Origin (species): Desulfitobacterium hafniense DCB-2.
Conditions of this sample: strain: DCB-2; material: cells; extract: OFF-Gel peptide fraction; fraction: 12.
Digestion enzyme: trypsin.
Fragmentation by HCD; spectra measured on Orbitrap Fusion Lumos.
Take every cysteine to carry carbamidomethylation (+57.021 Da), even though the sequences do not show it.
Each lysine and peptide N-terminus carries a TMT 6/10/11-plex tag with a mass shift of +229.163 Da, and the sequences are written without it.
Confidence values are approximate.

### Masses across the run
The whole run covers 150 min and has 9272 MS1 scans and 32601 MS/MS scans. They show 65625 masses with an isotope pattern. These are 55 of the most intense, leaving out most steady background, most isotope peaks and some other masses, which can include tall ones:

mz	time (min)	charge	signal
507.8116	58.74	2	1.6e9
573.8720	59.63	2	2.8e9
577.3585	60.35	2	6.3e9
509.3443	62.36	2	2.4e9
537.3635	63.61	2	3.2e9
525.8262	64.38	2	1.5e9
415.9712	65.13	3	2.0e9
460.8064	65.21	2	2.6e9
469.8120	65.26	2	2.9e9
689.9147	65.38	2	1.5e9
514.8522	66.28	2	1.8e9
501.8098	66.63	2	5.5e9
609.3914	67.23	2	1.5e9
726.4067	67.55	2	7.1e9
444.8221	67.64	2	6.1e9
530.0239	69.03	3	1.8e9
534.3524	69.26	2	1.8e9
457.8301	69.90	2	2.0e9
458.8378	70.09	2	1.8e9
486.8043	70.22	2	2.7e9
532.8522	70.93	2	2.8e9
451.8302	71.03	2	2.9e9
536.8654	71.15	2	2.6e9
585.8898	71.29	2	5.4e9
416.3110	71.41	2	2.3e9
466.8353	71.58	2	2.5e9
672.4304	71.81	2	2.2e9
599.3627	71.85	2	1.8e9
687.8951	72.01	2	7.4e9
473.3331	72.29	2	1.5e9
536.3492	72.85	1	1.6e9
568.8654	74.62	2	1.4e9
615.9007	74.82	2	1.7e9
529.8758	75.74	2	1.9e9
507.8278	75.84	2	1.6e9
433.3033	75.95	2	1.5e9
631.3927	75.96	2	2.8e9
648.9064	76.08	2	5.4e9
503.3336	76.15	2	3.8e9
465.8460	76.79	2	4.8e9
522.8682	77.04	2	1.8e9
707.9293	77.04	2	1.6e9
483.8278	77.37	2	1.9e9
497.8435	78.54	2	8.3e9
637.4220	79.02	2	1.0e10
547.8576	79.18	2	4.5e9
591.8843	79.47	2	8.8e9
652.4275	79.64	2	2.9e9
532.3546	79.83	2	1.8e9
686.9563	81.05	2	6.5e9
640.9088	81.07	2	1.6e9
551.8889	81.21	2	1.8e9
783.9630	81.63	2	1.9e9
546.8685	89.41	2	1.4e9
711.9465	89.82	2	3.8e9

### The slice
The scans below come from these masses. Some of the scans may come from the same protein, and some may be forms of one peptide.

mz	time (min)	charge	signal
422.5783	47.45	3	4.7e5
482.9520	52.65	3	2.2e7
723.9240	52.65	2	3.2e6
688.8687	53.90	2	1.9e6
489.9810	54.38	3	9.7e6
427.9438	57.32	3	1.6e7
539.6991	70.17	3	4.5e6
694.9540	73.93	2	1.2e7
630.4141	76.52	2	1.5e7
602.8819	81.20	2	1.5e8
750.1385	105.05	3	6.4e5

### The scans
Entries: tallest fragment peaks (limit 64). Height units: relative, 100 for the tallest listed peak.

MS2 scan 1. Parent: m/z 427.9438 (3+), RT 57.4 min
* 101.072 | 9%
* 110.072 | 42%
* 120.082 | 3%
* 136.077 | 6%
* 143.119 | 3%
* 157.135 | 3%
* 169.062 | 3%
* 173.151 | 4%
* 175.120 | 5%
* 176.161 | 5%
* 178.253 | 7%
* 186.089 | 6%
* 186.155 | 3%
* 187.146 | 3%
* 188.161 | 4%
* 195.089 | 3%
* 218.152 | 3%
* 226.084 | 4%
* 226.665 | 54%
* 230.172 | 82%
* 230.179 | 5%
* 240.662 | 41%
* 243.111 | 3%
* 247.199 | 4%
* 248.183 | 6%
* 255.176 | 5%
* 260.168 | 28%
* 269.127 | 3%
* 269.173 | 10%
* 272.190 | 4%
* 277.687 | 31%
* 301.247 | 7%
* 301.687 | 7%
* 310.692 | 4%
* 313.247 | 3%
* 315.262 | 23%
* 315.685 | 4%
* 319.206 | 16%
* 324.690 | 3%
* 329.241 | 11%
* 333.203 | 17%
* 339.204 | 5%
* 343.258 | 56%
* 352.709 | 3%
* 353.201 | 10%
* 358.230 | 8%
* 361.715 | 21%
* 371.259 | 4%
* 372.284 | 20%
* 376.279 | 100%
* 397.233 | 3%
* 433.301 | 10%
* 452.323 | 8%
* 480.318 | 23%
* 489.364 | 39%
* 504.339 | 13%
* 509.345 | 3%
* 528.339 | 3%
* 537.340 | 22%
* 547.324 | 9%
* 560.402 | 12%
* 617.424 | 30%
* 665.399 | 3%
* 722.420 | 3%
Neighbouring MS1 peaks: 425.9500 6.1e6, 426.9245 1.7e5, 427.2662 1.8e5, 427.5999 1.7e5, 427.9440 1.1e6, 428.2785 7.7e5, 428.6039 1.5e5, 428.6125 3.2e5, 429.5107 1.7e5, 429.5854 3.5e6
Proposed sequence: LHGQGALK
Chance of being right: 99%
Source protein: FeoA family protein (Dhaf_3460, B8FQ17)
Fragment matches: y(1) (376.279), whole tag (230.172), b(1) (343.258), imm. H (110.072), b(2)++ (240.662), y(2) (489.364), y(4) (617.424), b(3)-H2O++ (260.168), b(2) (480.318), a(1) (315.262), b(3) (537.340), b(5)++ (361.715), b(4)++ (333.203), y(3) (560.402), b(3)++ (269.173), b(5)-NH3++ (353.201), imm. Q (101.072), a(2) (452.323), int(GQ) (186.089), y(3)-NH3++ (272.190), b(4) (665.399), a(3) (509.345), int(HG) (195.089), int(GQG) (243.111), b(5)-H2O++ (352.709), b(5) (722.420), b(4)-NH3++ (324.690), b(6)++ (397.233)

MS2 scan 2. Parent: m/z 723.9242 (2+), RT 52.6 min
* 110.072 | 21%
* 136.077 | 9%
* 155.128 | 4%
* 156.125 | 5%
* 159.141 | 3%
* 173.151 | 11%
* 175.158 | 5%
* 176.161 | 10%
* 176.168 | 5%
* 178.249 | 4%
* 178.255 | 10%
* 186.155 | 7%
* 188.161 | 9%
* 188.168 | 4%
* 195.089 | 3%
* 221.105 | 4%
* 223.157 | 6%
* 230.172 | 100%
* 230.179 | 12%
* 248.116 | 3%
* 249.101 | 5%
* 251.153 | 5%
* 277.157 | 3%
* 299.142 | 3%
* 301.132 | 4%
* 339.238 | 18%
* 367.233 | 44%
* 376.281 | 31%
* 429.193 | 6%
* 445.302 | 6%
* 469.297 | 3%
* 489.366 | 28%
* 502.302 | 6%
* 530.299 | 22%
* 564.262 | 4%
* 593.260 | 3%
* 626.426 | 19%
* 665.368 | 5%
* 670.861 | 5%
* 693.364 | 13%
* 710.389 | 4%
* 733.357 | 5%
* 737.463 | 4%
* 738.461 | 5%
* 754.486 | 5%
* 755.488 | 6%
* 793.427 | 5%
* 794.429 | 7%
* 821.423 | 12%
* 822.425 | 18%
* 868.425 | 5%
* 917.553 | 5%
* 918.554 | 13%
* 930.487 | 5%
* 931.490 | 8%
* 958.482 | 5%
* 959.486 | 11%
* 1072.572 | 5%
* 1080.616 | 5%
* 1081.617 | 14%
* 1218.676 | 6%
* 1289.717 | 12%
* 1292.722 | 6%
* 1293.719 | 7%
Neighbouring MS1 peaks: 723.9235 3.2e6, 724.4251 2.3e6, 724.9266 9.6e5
Proposed sequence: HYYQHLK
Chance of being right: 99%
Source protein: Isocitrate dehydrogenase [NADP] (Dhaf_1523, B8FP50)
Fragment matches: whole tag (230.172), b(1) (367.233), y(1) (376.281), y(2) (489.366), b(2) (530.299), imm. H (110.072), y(3) (626.426), a(1) (339.238), b(3) (693.364), b(4) (821.423), imm. Y (136.077), int(YQH) (429.193), a(2) (502.302), a(3) (665.368), y(6) (1080.616), y(5) (917.553), a(4) (793.427), b(5) (958.482), a(5) (930.487), y(4) (754.486), y(4)-NH3 (737.463)

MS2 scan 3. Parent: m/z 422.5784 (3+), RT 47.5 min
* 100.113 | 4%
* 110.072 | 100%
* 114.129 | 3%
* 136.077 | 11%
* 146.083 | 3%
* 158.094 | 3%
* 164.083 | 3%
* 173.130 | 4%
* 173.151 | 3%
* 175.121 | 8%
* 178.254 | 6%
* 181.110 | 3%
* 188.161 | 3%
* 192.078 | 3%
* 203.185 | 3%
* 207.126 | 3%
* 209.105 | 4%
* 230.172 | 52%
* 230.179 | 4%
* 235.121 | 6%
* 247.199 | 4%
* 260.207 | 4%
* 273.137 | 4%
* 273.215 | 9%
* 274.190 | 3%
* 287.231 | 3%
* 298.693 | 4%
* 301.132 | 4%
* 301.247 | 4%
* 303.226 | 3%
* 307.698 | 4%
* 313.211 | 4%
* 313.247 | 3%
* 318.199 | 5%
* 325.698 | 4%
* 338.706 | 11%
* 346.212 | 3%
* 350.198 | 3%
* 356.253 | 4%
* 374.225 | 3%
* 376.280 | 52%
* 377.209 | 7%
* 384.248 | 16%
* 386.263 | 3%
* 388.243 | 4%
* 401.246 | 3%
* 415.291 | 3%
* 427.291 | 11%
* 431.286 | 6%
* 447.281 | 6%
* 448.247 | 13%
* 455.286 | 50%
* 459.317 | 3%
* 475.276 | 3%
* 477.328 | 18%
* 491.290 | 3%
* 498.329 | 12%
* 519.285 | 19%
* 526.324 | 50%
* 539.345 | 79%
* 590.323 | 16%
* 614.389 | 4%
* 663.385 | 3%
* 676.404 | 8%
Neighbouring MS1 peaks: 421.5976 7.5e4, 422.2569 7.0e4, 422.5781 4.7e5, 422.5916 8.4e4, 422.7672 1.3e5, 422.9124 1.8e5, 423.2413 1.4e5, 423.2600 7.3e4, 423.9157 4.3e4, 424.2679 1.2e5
Proposed sequence: M[Oxidation]AAAHYK
Chance of being right: 99%
Source protein: Transketolase domain protein (Dhaf_4745, B8FYY8)
Fragment matches: imm. H (110.072), y(2) (539.345), whole tag (230.172), y(1) (376.280), b(4)-CH4SO (526.324), b(3)-CH4SO (455.286), b(3) (519.285), b(4) (590.323), b(2)-CH4SO (384.248), b(2) (448.247), y(3)++ (338.706), imm. Y (136.077), y(3) (676.404), b(1) (377.209), int(HY-CO) (273.137), int(HY) (301.132), int(AH) (209.105), int(AH-CO) (181.110), precursor-CH4SO+++ (401.246), a(3) (491.290), b(5)-CH4SO (663.385), y(4)++ (374.225)

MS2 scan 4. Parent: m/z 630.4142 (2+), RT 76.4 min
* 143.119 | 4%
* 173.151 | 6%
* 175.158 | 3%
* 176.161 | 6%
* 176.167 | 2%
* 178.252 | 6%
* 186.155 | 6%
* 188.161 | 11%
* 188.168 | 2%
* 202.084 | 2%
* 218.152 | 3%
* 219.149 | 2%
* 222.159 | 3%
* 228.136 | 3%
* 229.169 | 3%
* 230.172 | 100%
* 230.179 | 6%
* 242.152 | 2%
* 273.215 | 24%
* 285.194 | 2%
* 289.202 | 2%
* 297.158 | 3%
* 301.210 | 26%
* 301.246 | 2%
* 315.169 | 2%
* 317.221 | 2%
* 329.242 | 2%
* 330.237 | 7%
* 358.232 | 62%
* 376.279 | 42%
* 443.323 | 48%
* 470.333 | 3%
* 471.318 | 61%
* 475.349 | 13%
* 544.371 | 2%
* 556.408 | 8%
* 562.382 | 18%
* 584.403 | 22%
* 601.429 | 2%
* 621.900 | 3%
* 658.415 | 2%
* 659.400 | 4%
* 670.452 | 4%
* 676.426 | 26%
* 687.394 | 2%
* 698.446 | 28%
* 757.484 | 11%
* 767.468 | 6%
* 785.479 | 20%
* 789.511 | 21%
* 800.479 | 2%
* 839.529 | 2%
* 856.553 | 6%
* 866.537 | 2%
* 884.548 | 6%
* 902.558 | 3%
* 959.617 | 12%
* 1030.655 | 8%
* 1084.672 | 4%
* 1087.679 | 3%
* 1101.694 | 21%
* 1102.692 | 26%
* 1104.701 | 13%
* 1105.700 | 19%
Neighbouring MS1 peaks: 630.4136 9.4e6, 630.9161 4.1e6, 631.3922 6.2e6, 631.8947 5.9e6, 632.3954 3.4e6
Proposed sequence: AGIINSVK
Chance of being right: 99%
Source protein: Transcriptional regulator, BadM/Rrf2 family (Dhaf_1145, B8G0Y9)
Fragment matches: whole tag (230.172), b(2) (358.232), b(3) (471.318), a(3) (443.323), y(1) (376.279), b(5) (698.446), y(4) (676.426), b(1) (301.210), a(1) (273.215), b(4) (584.403), y(5) (789.511), b(6) (785.479), y(3) (562.382), y(2) (475.349), y(7) (959.617), a(6) (757.484), a(4) (556.408), a(2) (330.237), b(7) (884.548), a(7) (856.553), b(6)-H2O (767.468), a(5) (670.452), y(4)-NH3 (659.400), int(IN) (228.136), precursor-NH3++ (621.900), int(INS-H2O) (297.158), b(7)-H2O (866.537), int(INS) (315.169), int(NS) (202.084), y(3)-H2O (544.371), y(4)-H2O (658.415)

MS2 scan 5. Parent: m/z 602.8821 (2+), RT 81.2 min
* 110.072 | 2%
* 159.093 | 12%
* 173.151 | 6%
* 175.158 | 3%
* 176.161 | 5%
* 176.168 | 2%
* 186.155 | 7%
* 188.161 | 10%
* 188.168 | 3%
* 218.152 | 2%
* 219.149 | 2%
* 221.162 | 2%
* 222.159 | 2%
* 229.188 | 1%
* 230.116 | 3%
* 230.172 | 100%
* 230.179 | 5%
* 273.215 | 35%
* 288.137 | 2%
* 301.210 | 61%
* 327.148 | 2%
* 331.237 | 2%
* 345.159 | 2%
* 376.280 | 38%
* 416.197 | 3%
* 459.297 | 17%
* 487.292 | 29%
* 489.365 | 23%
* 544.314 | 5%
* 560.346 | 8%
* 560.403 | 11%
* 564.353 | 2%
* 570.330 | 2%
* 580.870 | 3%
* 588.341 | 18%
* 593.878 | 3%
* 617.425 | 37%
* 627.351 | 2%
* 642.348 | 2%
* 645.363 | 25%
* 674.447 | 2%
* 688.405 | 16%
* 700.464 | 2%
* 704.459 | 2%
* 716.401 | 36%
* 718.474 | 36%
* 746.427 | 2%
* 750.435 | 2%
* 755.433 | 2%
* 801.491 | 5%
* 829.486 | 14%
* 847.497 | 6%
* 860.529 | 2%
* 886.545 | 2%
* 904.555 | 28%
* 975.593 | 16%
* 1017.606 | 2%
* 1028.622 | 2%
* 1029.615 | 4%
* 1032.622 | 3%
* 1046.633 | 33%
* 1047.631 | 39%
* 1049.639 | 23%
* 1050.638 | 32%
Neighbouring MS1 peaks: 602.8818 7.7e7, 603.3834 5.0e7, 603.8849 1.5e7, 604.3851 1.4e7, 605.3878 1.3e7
Proposed sequence: AWTGALK
Chance of being right: 99%
Source protein: Isocitrate dehydrogenase [NADP] (Dhaf_1523, B8FP50)
Fragment matches: whole tag (230.172), b(1) (301.210), y(1) (376.280), y(4) (617.425), y(5) (718.474), b(5) (716.401), a(1) (273.215), b(2) (487.292), y(6) (904.555), b(4) (645.363), y(2) (489.365), b(3) (588.341), a(2) (459.297), a(5) (688.405), b(6) (829.486), imm. W (159.093), y(3) (560.403), a(3) (560.346), a(6) (801.491), int(TGA) (230.116), precursor-H2O++ (593.878), int(WTGA) (416.197), b(4)-H2O (627.351), b(3)-H2O (570.330), y(5)-H2O (700.464), int(WTG-H2O) (327.148), int(WT) (288.137), y(6)-H2O (886.545), int(WTG) (345.159)

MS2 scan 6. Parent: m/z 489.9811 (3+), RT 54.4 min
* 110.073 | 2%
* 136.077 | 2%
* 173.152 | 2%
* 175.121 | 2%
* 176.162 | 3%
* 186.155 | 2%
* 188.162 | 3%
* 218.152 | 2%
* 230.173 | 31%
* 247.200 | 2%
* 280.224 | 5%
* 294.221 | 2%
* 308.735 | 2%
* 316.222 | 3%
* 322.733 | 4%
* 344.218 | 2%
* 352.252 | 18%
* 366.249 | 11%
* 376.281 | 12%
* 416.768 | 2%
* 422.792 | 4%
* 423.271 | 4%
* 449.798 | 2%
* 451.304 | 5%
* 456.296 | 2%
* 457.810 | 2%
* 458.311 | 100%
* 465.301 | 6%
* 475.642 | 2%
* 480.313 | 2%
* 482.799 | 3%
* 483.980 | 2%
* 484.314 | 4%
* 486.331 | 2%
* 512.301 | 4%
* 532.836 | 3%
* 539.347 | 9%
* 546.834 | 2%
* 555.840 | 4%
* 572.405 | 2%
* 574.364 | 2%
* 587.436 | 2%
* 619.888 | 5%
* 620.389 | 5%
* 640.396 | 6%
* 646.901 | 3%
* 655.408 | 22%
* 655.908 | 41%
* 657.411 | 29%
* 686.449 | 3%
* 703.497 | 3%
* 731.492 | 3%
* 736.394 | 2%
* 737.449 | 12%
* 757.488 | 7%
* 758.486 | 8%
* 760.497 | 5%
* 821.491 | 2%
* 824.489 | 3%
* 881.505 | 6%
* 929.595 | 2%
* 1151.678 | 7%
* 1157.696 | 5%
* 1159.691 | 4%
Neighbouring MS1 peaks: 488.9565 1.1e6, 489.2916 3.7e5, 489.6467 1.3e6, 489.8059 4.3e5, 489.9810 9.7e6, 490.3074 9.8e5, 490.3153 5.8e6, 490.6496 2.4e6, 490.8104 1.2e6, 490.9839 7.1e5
Proposed sequence: KGSPTYK
Chance of being right: 99%
Source protein: dTDP-4-dehydrorhamnose 3,5-epimerase (Dhaf_4471, B8FVS1)
Fragment matches: whole tag (230.173), y(1) (376.281), y(4) (737.449), b(3)++ (366.249), y(2) (539.347), y(6) (881.505), b(5)++ (465.301), y(3) (640.396), precursor-H2O+++ isotope (484.314), b(2)++ (322.733), a(3) (703.497), y(5) (824.489), b(3) (731.492), b(6)++ (546.834), b(1) (587.436), precursor-H2O+++ (483.980), b(1)++ (294.221), b(5)-H2O++ (456.296), imm. Y (136.077), b(5) (929.595)

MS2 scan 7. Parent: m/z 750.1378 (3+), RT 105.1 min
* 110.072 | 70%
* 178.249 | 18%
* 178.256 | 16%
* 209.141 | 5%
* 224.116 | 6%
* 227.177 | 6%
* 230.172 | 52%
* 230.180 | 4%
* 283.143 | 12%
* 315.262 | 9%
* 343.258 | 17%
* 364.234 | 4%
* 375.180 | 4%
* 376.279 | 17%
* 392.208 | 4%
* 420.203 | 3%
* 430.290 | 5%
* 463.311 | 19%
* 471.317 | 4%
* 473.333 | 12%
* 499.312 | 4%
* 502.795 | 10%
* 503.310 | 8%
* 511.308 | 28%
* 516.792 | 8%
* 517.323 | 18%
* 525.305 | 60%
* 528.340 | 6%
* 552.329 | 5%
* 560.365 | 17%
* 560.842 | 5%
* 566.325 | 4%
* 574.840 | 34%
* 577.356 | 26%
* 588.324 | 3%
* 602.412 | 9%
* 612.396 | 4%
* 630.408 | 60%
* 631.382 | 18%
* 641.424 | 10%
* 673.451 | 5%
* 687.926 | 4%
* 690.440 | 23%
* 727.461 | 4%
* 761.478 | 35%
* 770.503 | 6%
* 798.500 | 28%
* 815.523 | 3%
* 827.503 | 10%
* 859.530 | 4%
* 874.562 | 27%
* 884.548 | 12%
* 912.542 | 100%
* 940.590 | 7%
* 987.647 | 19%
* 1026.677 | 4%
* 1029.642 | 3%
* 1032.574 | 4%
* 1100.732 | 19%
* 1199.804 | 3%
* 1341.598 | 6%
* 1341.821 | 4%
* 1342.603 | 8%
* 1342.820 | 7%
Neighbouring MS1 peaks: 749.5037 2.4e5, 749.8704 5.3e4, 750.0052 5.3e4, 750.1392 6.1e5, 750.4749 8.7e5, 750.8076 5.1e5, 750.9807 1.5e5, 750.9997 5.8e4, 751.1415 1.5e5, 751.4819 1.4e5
Proposed sequence: LSSLPANHVIIIAINSK
Chance of being right: 99%
Source protein: Radical SAM domain protein (Dhaf_4178, B8FTU4)
Fragment matches: b(7) (912.542), imm. H (110.072), b(8)++ (525.305), b(4) (630.408), whole tag (230.172), y(5) (761.478), b(9)++ (574.840), b(6) (798.500), y(6) (874.562), y(3) (577.356), y(4) (690.440), y(8) (1100.732), y(2) (463.311), y(7) (987.647), b(3) (517.323), b(10)++ (631.382), y(1) (376.279), b(1) (343.258), b(15)-H2O++ (884.548), int(PAN) (283.143), a(4) (602.412), a(1) (315.262), b(8)-NH3++ (516.792), a(6) (770.503), int(II) (227.177), b(2) (430.290), b(4)-H2O (612.396), b(3)-H2O (499.312), b(5) (727.461), b(11)++ (687.926), b(8)-NH3 (1032.574), b(9)-NH3++ (566.325), y(9) (1199.804), int(PANH) (420.203)

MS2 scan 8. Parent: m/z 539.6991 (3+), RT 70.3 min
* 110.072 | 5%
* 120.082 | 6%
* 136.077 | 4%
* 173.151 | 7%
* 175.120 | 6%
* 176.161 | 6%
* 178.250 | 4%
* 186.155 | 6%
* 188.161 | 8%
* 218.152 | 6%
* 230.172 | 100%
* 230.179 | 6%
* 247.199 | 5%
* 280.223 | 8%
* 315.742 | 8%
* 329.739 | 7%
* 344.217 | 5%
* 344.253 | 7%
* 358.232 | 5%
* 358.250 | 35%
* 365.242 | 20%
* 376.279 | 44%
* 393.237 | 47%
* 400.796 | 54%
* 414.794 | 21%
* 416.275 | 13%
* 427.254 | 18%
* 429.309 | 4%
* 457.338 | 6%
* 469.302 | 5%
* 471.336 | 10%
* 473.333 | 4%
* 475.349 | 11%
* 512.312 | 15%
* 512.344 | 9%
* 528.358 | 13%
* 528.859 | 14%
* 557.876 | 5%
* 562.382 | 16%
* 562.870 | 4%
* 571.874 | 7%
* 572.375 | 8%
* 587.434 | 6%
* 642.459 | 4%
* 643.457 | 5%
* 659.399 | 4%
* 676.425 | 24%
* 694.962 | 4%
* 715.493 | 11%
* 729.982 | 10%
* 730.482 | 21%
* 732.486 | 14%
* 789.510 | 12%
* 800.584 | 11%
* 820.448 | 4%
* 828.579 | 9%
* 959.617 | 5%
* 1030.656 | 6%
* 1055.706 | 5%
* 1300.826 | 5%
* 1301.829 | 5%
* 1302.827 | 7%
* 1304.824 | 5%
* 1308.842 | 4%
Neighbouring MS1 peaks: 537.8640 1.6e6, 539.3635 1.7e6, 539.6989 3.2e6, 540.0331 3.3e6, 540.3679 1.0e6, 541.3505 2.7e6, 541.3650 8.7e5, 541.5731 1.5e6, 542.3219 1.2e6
Compared with scan 4, the neutral mass is about 357.26 Da heavier. Recurring here: scan 4's y(1), y(2), y(3), y(4), y(5) and y(7). Moved by the same mass: that scan's b(2) to 715.493 (b(3) here), b(3) to 828.579 (b(4) here), b(5) to 1055.706 (b(6) here).
Proposed sequence: KAGIINSVK
Chance of being right: 99%
Source protein: Transcriptional regulator, BadM/Rrf2 family (Dhaf_1145, B8G0Y9)
Fragment matches: whole tag (230.172), y(1) (376.279), b(3)++ (358.250), y(4) (676.425), b(4)++ (414.794), y(3) (562.382), b(6)++ isotope (528.859), b(6)++ (528.358), y(5) (789.510), y(2) (475.349), b(3) (715.493), a(4) (800.584), b(5)++ (471.336), b(4) (828.579), b(7)++ isotope (572.375), b(2)++ (329.739), b(7)++ (571.874), b(1) (587.434), y(2)-H2O (457.338), y(8) (1030.656), b(6) (1055.706), y(7) (959.617), y(4)-NH3 (659.399), b(7)-H2O++ (562.870)

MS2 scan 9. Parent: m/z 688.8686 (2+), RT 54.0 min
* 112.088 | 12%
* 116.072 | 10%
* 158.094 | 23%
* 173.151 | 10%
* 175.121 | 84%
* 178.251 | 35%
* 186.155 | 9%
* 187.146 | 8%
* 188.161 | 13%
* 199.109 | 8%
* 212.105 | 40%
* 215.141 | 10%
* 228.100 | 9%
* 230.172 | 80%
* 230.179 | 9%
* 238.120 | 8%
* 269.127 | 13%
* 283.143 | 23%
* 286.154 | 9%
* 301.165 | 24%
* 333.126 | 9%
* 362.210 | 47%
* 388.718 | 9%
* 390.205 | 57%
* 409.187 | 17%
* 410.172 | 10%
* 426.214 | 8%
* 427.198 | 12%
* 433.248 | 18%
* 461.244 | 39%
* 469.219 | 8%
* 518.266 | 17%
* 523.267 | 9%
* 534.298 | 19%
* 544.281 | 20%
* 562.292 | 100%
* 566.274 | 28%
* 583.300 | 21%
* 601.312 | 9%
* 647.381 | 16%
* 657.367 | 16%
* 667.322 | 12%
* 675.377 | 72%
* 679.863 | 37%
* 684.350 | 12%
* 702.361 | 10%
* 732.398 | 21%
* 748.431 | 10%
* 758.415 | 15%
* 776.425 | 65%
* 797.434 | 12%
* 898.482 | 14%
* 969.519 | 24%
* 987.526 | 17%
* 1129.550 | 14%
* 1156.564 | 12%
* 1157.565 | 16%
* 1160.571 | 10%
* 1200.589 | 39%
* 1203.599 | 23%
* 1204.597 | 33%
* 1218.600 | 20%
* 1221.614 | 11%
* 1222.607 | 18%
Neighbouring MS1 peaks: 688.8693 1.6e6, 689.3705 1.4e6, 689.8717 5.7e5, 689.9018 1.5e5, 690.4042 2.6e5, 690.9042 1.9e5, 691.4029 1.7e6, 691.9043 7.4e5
Proposed sequence: CATITP[Oxidation]NAQR
Chance of being right: 75%
Source protein: Isocitrate dehydrogenase [NADP] (Dhaf_1523, B8FP50), if the peptide is right
Fragment matches: b(3) (562.292), y(1) (175.121), whole tag (230.172), b(4) (675.377), b(5) (776.425), b(1) (390.205), a(1) (362.210), b(2) (461.244), precursor-H2O++ (679.863), y(9)-H2O (969.519), y(1)-NH3 (158.094), b(3)-H2O (544.281), a(3) (534.298), a(2) (433.248), y(9) (987.526), b(4)-H2O (657.367), a(4) (647.381), b(5)-H2O (758.415), y(8)-H2O (898.482), y(7)-H2O (797.434), imm. R-NH3 (112.088), int(P[Oxidation]NAQ) (427.198), y(6)-H2O (684.350), y(6) (702.361), a(5) (748.431), int(TI) (215.141), y(2)-NH3 (286.154), int(P[Oxidation]N) (228.100), y(5) (601.312), int(TI-CO) (187.146)

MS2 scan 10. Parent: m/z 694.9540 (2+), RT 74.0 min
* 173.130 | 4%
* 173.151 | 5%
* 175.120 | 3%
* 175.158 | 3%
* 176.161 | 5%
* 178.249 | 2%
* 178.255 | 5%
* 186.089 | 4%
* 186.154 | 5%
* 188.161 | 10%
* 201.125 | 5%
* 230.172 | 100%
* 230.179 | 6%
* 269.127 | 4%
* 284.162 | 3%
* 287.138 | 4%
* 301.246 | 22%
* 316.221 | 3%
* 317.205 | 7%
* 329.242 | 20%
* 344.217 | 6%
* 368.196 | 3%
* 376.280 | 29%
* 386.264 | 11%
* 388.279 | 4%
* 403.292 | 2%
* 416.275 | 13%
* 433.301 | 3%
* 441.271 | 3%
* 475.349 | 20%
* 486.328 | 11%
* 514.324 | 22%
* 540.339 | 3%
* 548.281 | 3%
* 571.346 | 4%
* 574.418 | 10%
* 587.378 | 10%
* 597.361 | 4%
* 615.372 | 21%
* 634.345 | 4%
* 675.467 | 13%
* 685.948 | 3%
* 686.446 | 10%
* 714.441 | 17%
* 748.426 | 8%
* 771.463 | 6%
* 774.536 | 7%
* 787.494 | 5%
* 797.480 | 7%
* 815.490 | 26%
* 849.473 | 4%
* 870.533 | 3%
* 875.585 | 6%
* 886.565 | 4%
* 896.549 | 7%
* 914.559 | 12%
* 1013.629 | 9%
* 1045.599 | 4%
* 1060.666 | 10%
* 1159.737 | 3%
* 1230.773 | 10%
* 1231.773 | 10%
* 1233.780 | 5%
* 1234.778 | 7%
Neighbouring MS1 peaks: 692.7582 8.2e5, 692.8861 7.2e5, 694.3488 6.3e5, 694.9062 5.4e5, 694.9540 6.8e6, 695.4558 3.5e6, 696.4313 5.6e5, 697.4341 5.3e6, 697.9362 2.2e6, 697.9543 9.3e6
Proposed sequence: VGQTVTVVK
Chance of being right: 99%
Source protein: FeoA family protein (Dhaf_3460, B8FQ17)
Fragment matches: whole tag (230.172), y(1) (376.280), b(6) (815.490), a(1) (301.246), b(3) (514.324), b(4) (615.372), y(2) (475.349), b(1) (329.242), b(5) (714.441), y(4) (675.467), b(7) (914.559), a(3) (486.328), b(2) (386.264), a(4) (587.378), y(8) (1060.666), y(3) (574.418), precursor-NH3++ (686.446), b(8) (1013.629), y(5) (774.536), b(6)-H2O (797.480), b(7)-H2O (896.549), y(6) (875.585), int(TV) (201.125), a(6) (787.494), int(GQT-H2O) (269.127), int(TV-CO) (173.130), b(4)-H2O (597.361), a(7) (886.565), int(GQ) (186.089), int(GQT) (287.138), precursor-H2O++ (685.948)

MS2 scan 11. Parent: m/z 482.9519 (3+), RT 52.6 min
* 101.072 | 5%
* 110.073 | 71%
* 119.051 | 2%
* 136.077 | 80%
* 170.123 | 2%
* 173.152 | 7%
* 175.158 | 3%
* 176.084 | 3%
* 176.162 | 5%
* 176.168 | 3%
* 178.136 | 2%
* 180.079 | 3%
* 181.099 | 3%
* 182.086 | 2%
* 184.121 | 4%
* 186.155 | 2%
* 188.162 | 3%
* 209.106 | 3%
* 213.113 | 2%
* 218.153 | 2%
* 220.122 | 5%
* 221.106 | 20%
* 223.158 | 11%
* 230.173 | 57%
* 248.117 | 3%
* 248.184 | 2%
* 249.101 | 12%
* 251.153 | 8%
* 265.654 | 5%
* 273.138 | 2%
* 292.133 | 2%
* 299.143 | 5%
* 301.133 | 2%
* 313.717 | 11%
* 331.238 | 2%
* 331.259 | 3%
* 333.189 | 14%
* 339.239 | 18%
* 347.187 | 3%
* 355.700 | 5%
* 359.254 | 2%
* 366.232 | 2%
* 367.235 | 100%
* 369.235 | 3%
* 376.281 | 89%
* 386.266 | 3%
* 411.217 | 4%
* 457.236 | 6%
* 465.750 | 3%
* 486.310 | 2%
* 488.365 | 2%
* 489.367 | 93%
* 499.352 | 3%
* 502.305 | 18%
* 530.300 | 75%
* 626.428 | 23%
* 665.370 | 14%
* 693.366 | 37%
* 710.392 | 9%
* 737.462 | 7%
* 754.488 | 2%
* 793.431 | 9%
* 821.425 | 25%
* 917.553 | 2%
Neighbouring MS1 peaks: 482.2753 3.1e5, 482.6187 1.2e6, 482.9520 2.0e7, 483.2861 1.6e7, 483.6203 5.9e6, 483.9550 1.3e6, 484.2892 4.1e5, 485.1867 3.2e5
Same neutral mass as scan 2, in a different charge state and at about the same time. The peaks in common include scan 2's b(2), b(3), b(4), y(1), y(2), y(3), y(4) and y(5).
Proposed sequence: HYYQHLK
Chance of being right: 99%
Source protein: Isocitrate dehydrogenase [NADP] (Dhaf_1523, B8FP50)
Fragment matches: b(1) (367.235), y(2) (489.367), y(1) (376.281), imm. Y (136.077), b(2) (530.300), imm. H (110.073), whole tag (230.173), b(3) (693.366), b(4) (821.425), y(3) (626.428), a(2) (502.305), a(1) (339.239), a(3) (665.370), y(3)++ (313.717), int(HL-CO) (223.158), a(4) (793.431), int(HL) (251.153), y(4)-NH3 (737.462), imm. Q (101.072), b(2)++ (265.654), b(1)++ (184.121), b(4)++ (411.217), b(3)++ (347.187), y(4)-NH3++ (369.235), y(1)-NH3 (359.254), y(4) (754.488), int(YQ) (292.133), y(5) (917.553)

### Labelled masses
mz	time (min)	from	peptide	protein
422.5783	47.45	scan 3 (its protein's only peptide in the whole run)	M[Oxidation]AAAHYK	Transketolase domain protein (B8FYY8) (rests on one peptide)
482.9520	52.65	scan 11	HYYQHLK	Isocitrate dehydrogenase [NADP] (B8FP50)
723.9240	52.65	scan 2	HYYQHLK	Isocitrate dehydrogenase [NADP] (B8FP50)
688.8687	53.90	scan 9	CATITP[Oxidation]NAQR (uncertain)	Isocitrate dehydrogenase [NADP] (B8FP50), if the peptide is right
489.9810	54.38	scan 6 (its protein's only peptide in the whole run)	KGSPTYK	dTDP-4-dehydrorhamnose 3,5-epimerase (B8FVS1) (rests on one peptide)
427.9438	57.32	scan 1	LHGQGALK	FeoA family protein (B8FQ17)
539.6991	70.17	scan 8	KAGIINSVK	Transcriptional regulator, BadM/Rrf2 family (B8G0Y9)
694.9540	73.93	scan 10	VGQTVTVVK	FeoA family protein (B8FQ17)
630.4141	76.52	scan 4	AGIINSVK	Transcriptional regulator, BadM/Rrf2 family (B8G0Y9)
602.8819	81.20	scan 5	AWTGALK	Isocitrate dehydrogenase [NADP] (B8FP50)
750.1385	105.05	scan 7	LSSLPANHVIIIAINSK	Radical SAM domain protein (B8FTU4)

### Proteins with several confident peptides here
- Scans 1 and 10: 2 peptides of FeoA family protein (Dhaf_3460, B8FQ17). These scans cover residues 9-25 of its 73 residues.
- Scans 2, 5 and 11: 2 peptides of Isocitrate dehydrogenase [NADP] (Dhaf_1523, B8FP50). These scans cover residues 312-318 and 332-338 of its 403 residues. Scan 9 may belong here too.
- Scans 4 and 8: 2 peptides of Transcriptional regulator, BadM/Rrf2 family (Dhaf_1145, B8G0Y9). These scans cover residues 51-59 of its 147 residues.